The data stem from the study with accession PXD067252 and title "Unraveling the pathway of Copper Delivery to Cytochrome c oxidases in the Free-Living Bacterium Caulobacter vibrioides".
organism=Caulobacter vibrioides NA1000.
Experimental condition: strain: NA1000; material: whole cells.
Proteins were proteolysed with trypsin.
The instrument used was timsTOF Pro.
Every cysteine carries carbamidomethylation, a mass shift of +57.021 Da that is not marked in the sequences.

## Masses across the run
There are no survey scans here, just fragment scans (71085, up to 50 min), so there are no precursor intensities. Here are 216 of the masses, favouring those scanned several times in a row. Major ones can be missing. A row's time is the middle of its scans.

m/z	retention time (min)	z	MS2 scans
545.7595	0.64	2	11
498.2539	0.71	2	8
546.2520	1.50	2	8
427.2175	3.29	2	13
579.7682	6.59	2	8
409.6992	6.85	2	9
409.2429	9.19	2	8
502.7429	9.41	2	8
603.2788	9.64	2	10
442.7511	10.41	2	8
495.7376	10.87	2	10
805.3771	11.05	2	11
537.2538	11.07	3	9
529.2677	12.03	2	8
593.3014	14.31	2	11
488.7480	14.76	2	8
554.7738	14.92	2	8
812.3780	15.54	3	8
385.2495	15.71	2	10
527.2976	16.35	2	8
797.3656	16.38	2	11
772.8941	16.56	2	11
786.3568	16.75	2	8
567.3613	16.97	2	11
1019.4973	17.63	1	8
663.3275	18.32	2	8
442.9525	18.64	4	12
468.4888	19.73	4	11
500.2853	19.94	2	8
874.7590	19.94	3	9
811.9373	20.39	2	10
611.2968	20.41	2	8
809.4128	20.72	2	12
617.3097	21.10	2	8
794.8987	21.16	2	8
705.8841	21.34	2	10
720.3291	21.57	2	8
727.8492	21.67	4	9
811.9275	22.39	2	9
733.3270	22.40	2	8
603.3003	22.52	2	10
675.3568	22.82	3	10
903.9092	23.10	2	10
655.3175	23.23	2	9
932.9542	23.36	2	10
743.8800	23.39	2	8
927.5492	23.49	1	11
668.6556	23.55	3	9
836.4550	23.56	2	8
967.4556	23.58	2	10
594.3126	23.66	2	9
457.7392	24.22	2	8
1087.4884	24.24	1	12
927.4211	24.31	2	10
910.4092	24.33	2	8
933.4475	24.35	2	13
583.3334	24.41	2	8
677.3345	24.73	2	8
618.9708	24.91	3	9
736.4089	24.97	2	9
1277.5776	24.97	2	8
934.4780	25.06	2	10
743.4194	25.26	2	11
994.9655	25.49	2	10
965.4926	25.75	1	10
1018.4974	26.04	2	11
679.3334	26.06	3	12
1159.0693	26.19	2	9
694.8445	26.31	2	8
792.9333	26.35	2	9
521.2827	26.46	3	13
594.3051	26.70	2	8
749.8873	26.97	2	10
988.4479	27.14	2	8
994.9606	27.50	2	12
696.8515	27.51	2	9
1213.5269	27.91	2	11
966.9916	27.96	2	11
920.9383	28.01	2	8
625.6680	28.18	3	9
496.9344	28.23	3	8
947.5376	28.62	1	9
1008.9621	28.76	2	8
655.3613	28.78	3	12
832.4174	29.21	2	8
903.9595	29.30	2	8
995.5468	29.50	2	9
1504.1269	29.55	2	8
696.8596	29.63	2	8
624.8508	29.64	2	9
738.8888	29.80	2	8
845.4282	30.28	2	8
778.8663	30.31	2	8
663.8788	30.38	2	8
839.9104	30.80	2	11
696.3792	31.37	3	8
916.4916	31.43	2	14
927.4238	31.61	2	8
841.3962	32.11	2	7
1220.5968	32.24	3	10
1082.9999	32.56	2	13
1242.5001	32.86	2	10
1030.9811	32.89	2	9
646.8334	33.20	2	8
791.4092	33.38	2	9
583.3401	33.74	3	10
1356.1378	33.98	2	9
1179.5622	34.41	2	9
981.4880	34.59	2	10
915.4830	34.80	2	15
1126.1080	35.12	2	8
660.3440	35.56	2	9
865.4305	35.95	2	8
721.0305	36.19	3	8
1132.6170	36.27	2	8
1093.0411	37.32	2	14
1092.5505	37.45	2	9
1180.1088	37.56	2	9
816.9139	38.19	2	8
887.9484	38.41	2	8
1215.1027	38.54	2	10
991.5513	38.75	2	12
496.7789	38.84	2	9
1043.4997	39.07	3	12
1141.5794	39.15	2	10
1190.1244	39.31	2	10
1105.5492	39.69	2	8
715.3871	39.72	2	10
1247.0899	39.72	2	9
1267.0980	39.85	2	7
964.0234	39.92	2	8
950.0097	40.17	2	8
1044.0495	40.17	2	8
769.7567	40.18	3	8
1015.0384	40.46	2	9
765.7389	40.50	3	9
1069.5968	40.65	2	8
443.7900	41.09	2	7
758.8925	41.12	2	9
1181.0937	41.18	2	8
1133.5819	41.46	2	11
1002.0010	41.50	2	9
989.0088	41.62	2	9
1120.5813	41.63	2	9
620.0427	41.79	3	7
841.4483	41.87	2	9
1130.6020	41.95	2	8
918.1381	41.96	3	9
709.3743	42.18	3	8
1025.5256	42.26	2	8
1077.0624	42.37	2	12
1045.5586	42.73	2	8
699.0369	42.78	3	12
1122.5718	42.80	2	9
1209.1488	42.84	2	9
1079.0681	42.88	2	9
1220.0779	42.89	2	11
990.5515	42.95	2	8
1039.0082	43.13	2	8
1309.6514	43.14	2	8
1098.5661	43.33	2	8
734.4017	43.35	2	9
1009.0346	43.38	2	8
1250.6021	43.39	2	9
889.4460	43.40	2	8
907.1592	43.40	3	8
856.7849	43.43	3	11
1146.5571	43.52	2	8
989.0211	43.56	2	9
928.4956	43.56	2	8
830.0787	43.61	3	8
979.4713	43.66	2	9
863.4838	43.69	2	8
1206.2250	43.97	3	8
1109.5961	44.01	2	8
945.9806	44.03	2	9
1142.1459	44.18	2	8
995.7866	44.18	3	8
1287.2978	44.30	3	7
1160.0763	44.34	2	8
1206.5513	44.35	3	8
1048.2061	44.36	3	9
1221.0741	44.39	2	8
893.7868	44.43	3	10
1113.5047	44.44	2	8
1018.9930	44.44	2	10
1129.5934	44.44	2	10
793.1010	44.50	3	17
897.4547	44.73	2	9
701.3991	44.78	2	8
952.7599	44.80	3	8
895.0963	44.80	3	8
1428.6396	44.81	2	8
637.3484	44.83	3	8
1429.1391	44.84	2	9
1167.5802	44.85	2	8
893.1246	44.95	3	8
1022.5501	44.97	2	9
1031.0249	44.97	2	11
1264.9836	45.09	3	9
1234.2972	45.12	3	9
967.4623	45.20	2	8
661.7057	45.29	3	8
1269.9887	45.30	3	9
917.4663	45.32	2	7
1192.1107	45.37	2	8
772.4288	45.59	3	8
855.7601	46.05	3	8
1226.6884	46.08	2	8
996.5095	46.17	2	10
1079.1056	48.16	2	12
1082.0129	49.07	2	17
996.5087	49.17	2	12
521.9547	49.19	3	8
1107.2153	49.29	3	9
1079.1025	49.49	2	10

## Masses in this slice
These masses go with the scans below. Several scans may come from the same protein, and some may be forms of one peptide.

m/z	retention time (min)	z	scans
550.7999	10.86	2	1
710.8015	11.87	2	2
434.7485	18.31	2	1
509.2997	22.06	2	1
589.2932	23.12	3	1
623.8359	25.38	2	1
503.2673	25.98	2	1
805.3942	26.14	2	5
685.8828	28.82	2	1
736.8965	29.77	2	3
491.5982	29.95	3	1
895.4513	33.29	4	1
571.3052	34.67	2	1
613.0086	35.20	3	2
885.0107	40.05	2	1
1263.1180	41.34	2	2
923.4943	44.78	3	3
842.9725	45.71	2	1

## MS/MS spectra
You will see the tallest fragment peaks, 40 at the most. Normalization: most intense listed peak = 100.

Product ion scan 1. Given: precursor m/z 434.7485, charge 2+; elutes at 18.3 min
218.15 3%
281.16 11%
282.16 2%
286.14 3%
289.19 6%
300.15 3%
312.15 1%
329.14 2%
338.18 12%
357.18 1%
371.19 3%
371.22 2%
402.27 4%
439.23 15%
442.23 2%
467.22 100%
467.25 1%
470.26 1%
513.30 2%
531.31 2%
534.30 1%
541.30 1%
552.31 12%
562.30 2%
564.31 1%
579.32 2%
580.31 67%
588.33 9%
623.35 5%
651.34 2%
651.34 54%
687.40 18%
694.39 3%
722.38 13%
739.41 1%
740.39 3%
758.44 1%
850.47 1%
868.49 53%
Proposed sequence: unknown

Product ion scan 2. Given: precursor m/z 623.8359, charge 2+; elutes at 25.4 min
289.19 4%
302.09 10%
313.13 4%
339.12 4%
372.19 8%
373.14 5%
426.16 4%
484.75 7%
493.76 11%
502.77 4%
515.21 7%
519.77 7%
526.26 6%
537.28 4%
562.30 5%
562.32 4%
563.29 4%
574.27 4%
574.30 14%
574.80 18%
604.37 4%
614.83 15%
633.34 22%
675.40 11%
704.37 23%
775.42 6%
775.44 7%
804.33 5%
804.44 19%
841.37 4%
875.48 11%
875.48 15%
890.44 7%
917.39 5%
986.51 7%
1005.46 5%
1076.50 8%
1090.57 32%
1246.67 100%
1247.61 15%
Proposed sequence: VGSQAEAESIKK
Reliability: 0.99
Peak annotations:
ion	m/z
p	1246.67
y10	1090.57
y7	804.44
y11^2+ isotope	574.80
p-18^2+	614.83
y8	875.48
y11^2+	574.30
y9-17^2+	493.76
y6	675.40
b4	372.19
y9-17	986.51
y5	604.37
b9-18	841.37
y10-17^2+	537.28

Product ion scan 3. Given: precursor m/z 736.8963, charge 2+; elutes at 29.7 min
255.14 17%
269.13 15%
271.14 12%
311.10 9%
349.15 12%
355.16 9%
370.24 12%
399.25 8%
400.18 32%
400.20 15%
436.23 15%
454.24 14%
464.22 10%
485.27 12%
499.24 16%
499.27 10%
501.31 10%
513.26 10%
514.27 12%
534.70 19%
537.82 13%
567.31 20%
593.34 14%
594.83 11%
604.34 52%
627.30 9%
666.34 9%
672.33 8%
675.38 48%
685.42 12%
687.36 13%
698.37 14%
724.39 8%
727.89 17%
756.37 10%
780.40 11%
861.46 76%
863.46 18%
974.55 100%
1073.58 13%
Proposed sequence: VN[Deamidated]GQVIWASDVKR
Reliability: 0.55
Competing matches: VNGQ[Deamidated]VIWASDVKR (0.45)
Localization is not certain.
Peak annotations (best match):
ion	m/z
y8	974.55
y7	861.46
y5	604.34
y6	675.38
b4	400.18
p-18^2+	727.89
b5	499.24
y12^2+	687.36
b7-18	780.40

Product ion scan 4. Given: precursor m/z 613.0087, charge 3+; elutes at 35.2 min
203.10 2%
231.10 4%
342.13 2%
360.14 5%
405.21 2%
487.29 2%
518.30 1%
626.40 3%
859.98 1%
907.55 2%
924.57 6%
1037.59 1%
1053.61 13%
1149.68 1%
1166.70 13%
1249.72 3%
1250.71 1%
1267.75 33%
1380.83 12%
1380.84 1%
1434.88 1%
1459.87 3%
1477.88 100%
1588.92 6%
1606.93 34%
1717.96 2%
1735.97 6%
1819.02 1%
Proposed sequence: TEEPITLEAARPQIIR
Reliability: 0.99
Peak annotations:
ion	m/z
y13	1477.88
y14	1606.93
y11	1267.75
y10	1166.70
y9	1053.61
y12	1380.83
y8	924.57
y15	1735.97
y14-18	1588.92
b3	360.14
b2	231.10
y5	626.40
y13-18	1459.87
a2	203.10
y8-17	907.55
b3-18	342.13
y15-18	1717.96
y10-17	1149.68

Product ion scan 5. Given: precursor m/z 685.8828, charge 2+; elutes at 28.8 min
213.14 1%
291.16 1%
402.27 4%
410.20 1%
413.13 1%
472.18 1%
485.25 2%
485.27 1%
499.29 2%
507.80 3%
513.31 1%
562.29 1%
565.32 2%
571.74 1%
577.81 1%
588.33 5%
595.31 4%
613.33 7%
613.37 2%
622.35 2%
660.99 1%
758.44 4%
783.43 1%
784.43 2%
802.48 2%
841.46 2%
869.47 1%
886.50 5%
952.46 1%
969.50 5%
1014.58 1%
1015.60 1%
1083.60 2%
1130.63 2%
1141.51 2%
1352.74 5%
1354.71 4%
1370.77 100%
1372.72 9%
Proposed sequence: AGIDKQAVGEIAAK
Reliability: 0.90
Peak annotations:
ion	m/z
p	1370.77
b6	613.33
y9	886.50
b10	969.50
y6	588.33
y4	402.27
y8	758.44
b6-18	595.31
y10^2+	507.80
b10^2+	485.25
y11^2+	565.32
y10-17^2+	499.29
y9-17	869.47
b5	485.27
y10	1014.58
b10-17	952.46
y5-18	513.31
b8	783.43

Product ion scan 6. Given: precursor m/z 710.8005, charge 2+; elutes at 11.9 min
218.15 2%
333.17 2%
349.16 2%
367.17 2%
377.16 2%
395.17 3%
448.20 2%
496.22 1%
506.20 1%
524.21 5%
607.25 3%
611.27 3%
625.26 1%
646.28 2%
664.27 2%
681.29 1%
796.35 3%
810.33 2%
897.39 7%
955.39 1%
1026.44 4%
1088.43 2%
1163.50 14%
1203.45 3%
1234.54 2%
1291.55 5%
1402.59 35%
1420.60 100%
Proposed sequence: EGAHETGQYDDAK
Reliability: 0.99
Peak annotations:
ion	m/z
p	1420.60
y10	1163.50
y8	897.39
b5	524.21
y12	1291.55
y9	1026.44
y5	611.27
y7	796.35
b11	1203.45
b4	395.17
b6-18	607.25
y4	448.20
y12^2+	646.28
b8	810.33
y3	333.17
a4	367.17
b7-18	664.27
b4-18	377.16
y11	1234.54
y2	218.15
b10	1088.43
b6	625.26
b5-18	506.20
b9-18	955.39

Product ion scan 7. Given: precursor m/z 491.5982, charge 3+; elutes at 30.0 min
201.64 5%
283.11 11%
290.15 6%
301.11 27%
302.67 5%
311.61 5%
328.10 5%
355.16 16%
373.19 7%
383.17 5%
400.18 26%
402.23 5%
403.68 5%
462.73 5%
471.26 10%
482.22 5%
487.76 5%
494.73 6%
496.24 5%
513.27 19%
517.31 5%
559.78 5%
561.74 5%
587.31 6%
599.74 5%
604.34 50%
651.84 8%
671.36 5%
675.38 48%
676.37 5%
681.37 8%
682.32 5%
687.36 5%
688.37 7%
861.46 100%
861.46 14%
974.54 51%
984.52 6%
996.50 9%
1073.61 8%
Proposed sequence: VN[Deamidated]GQVIWASDVKR
Reliability: 0.95
Peak annotations:
ion	m/z
y7	861.46
y8	974.54
y5	604.34
y6	675.38
N[Deamidated]GQ internal	301.11
b4	400.18
y9	1073.61
y5-17	587.31
y3^2+	201.64
y4	517.31
b5-17	482.22
y12^2+	687.36

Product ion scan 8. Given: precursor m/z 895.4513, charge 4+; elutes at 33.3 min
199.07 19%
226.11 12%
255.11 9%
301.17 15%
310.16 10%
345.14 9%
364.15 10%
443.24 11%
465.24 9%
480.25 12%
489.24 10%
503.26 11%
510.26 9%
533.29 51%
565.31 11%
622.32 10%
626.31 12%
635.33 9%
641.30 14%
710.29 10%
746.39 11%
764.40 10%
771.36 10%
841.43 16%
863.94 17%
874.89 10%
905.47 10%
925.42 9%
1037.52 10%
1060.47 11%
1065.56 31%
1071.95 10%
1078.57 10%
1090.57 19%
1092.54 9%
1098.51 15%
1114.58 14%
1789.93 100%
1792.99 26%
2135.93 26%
Proposed sequence: SQELPAGSAQEPASAPPELQGAAPASAPPAAQPAQSAK
Reliability: 0.60
Competing matches: another sequence or form (0.40)
Peak annotations:
ion	m/z
y11^2+	533.29
y11	1065.56
b2-17	199.07
b11	1098.51
y6^2+	301.17
b6	626.31
PPELQG internal	622.32
b3	345.14

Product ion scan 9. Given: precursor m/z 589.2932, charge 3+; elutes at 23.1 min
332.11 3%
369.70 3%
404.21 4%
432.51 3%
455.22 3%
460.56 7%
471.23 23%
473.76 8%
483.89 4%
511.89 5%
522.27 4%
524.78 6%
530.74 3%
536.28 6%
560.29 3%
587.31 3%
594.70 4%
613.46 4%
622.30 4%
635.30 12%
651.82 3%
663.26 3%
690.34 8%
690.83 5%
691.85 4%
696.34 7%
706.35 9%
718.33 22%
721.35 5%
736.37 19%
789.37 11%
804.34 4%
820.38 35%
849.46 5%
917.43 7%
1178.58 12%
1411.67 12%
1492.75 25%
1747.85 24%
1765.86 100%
Proposed sequence: REANPPALQAPTETDR
Reliability: 0.90
Peak annotations:
ion	m/z
b4	471.23
y6	718.33
b7	736.37
y7	789.37
y13-18^2+	696.34
y8	917.43
b10^2+	524.78
b8	849.46

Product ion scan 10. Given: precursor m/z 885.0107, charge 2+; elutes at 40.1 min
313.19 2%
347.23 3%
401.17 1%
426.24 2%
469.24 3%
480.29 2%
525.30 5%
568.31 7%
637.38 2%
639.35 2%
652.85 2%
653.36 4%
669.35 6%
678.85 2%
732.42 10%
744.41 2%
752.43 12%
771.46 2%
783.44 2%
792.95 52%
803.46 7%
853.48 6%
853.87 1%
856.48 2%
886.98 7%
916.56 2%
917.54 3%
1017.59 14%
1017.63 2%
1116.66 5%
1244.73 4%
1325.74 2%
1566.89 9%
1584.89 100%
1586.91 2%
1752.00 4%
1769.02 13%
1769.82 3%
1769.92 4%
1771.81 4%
Proposed sequence: AIPSGVQVTLAGQTVTVK
Reliability: 0.99
Peak annotations:
ion	m/z
y16	1584.89
y16^2+	792.95
y10	1017.59
p	1769.02
b8	752.43
y7	732.42
y16-18	1566.89
y8	803.46
PSGVQV internal	568.31
b9	853.48
y11	1116.66
b6	525.30
b7	653.36
y12	1244.73
y3	347.23
PSGVQ internal	469.24
y9	916.56
b5	426.24

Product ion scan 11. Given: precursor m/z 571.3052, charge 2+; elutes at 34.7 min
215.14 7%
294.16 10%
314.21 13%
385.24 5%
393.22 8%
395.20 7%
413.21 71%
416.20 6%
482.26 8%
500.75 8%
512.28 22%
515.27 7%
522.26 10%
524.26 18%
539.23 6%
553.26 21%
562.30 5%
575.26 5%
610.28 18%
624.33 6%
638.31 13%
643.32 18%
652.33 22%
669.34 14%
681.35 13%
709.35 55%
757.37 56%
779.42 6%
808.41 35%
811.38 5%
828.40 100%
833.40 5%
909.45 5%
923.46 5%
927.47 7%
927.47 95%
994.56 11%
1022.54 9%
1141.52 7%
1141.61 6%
Proposed sequence: TLVANMVHGVT
Reliability: 0.99
Peak annotations:
ion	m/z
y8	828.40
y9	927.47
y4	413.21
y7	757.37
y5	512.28
y6	643.32
b3	314.21
a10	994.56
VHG internal	294.16
b10	1022.54
b5-17	482.26
VHGV internal	393.22
y4-18	395.20
b2	215.14
VANM internal	416.20
b4	385.24
y9-18	909.45
y8-17	811.38
p-18^2+	562.30

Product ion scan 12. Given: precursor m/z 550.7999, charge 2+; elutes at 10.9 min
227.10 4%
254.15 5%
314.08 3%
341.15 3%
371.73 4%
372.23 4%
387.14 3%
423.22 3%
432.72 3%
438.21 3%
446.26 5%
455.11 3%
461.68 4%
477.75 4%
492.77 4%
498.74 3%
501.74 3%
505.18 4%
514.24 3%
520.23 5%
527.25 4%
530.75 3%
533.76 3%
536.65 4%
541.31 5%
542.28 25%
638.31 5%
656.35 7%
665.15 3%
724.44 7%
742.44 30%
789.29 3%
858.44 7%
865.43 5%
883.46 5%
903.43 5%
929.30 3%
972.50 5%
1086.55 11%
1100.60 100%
Proposed sequence: KDDPAKVEAK
Reliability: 0.99
Peak annotations:
ion	m/z
p	1100.60
y7	742.44
p-17^2+	542.28
y7-18	724.44
b6-17	638.31
b8-18	865.43
b8	883.46
y4	446.26
y9	972.50
b2-17	227.10
b5	527.25
b9^2+	477.75
y7^2+	371.73
b4-18	438.21
b3-18	341.15

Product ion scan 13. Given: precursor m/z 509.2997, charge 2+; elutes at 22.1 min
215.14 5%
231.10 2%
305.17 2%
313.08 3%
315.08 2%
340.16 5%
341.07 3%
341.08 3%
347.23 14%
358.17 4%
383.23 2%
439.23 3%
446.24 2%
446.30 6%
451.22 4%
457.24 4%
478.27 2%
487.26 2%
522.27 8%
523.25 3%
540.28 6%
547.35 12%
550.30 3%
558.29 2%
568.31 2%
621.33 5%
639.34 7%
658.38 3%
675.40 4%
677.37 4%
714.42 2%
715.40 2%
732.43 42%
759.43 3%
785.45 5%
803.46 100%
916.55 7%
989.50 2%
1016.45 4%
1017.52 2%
Relative to scan 10, this peptide measures about 751.42 Da lighter. Recurring here: that scan's y3, y7, y8 and y9.
Proposed sequence: TLAGQTVTVK
Reliability: 0.99
Peak annotations:
ion	m/z
y8	803.46
y7	732.43
y3	347.23
y5	547.35
y9	916.55
y4	446.30
y8-18	785.45
b2	215.14
AGQT internal	358.17
y6	675.40
y6-17	658.38
y7-18	714.42
y7-17	715.40

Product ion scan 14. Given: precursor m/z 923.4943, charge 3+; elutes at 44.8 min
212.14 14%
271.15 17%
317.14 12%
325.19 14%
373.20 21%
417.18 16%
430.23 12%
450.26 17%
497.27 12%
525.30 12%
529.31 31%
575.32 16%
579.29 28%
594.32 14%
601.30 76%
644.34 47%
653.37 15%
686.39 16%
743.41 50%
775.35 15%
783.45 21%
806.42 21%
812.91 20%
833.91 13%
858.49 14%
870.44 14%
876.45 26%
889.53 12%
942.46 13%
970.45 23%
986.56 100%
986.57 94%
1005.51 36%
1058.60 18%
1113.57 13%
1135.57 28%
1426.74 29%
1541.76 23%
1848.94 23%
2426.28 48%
Proposed sequence: GTALSLQLGFSHDVDVAAPAGVTFAVPK
Reliability: 0.90
Peak annotations:
ion	m/z
y10	986.56
b25	2426.28
y11^2+	529.31
b14	1426.74
b15	1541.76
b7-18	653.37
b4-18	325.19
y22^2+	1113.57
b5	430.23
b6-18	525.30
y9	889.53

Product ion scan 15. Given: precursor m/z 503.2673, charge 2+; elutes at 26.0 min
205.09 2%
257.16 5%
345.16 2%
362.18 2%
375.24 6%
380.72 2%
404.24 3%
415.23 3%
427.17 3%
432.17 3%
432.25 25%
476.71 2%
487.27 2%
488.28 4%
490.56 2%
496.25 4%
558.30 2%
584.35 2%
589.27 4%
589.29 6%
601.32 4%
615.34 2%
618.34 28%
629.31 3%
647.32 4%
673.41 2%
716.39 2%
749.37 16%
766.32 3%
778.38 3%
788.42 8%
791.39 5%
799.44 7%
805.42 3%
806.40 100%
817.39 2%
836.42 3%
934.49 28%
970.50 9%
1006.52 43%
Proposed sequence: AKGMWGLSR
Reliability: 0.99
Peak annotations:
ion	m/z
y7	806.40
y5	618.34
y8	934.49
y4	432.25
y6	749.37
y3	375.24
b3	257.16
y5-17	601.32
y4-17	415.23

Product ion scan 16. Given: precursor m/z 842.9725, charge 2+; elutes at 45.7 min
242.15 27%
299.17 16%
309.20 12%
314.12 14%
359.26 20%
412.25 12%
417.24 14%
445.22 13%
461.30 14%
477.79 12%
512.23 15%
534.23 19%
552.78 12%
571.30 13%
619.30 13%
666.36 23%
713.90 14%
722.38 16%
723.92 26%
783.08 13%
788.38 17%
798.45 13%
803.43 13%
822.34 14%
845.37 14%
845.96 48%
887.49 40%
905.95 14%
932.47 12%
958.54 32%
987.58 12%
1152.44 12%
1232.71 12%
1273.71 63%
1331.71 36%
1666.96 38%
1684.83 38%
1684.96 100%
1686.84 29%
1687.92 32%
Proposed sequence: GALIGPFAAEGGWVLVK
Reliability: 0.90
Peak annotations:
ion	m/z
y12	1273.71
y8	887.49
y9	958.54
b3	242.15
y3	359.26
y14-17^2+	713.90
b9	798.45
b5	412.25

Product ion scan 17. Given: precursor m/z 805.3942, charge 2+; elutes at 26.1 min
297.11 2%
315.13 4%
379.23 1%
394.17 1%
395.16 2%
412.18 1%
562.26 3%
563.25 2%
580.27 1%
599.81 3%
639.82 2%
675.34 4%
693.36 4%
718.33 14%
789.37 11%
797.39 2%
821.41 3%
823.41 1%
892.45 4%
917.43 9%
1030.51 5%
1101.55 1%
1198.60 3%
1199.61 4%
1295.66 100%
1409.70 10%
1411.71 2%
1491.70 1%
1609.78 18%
Against scan 9, the neutral mass is about 156.08 Da lighter. Recurring here: that scan's y6, y7 and y8. Moved by the same mass: that scan's b7 to 580.27 (b6 here).
Proposed sequence: EANPPALQAPTETDR
Reliability: 0.99
Peak annotations:
ion	m/z
y12	1295.66
p	1609.78
y6	718.33
y7	789.37
y13	1409.70
y8	917.43
y9	1030.51
b7-18	675.34
b7	693.36
y11 isotope	1199.61
b9	892.45
b3	315.13
b6-18	562.26
y11	1198.60
y11^2+	599.81
b8	821.41
y12-17^2+	639.82
b3-18	297.11
b4-17	395.16
b6-17	563.25
y10	1101.55
b4	412.18
b6	580.27
b4-18	394.17

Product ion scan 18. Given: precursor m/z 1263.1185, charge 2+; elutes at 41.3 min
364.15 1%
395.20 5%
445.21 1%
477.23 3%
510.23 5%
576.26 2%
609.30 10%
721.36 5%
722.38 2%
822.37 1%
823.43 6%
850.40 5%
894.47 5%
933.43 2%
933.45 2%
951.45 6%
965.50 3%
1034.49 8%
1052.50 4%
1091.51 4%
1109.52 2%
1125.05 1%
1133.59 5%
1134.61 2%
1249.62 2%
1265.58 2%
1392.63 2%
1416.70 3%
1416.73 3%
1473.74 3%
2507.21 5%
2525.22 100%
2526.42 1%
Proposed sequence: LYEAMLETTGPADPAAATIVDGYR
Reliability: 0.99
Peak annotations:
ion	m/z
p	2525.22
y5	609.30
b9-18	1034.49
y7	823.43
b8	951.45
y8	894.47
y11	1133.59
y3	395.20
y4	510.23
b7	850.40
b6	721.36
b10-18	1091.51
b9	1052.50
y9	965.50
y14	1416.70
b4	477.23
y15	1473.74
y6	722.38
b10	1109.52
b13	1392.63
b8-18	933.43
YEA internal	364.15
EAML internal	445.21
y22^2+	1125.05

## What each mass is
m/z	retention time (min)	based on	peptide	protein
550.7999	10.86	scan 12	KDDPAKVEAK	Methyltransferase (A0A0H3C9K3)
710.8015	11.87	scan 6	EGAHETGQYDDAK	PhoH-like protein (A0A0H3C9V0)
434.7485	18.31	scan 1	unlabelled	-
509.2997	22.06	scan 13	TLAGQTVTVK	rplF
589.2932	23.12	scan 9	REANPPALQAPTETDR	Lipoprotein (A0A0H3C6J5)
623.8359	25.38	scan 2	VGSQAEAESIKK	Parvulin-like PPIase (A0A0H3CAX1)
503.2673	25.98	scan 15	AKGMWGLSR	rplF
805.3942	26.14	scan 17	EANPPALQAPTETDR	Lipoprotein (A0A0H3C6J5)
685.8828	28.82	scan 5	AGIDKQAVGEIAAK	rplF
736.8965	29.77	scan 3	VN[Deamidated]GQVIWASDVKR (site uncertain)	Parvulin-like PPIase (A0A0H3CAX1)
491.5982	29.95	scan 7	VN[Deamidated]GQVIWASDVKR	Parvulin-like PPIase (A0A0H3CAX1)
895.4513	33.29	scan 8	SQELPAGSAQEPASAPPELQGAAPASAPPAAQPAQSAK (uncertain)	Parvulin-like PPIase (A0A0H3CAX1), if the peptide is right
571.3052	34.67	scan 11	TLVANMVHGVT	rplF
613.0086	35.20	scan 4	TEEPITLEAARPQIIR	Parvulin-like PPIase (A0A0H3CAX1)
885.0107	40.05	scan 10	AIPSGVQVTLAGQTVTVK	rplF
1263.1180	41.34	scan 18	LYEAMLETTGPADPAAATIVDGYR	Methyltransferase (A0A0H3C9K3)
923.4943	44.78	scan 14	GTALSLQLGFSHDVDVAAPAGVTFAVPK	rplF
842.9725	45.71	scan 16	GALIGPFAAEGGWVLVK	Parvulin-like PPIase (A0A0H3CAX1)

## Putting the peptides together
- Scans 2, 3, 4, 7 and 16: 4 peptides of Parvulin-like PPIase (CCNA_03163, A0A0H3CAX1). These scans cover residues 45-57, 160-171, 221-237 and 243-258 of its 323 residues. Scan 8 may belong here too.
- Scans 5, 10, 11, 13, 14 and 15: 6 peptides of Large ribosomal subunit protein uL6 (rplF, B8H4E9). These scans cover residues 10-27, 61-80, 100-127 and 134-147 of its 177 residues.
- Scans 9 and 17: 2 peptides of Lipoprotein (CCNA_01445, A0A0H3C6J5). These scans cover residues 109-124 of its 146 residues.
- Scans 12 and 18: 2 peptides of Methyltransferase (CCNA_02339, A0A0H3C9K3). These scans cover residues 28-37 and 109-132 of its 298 residues.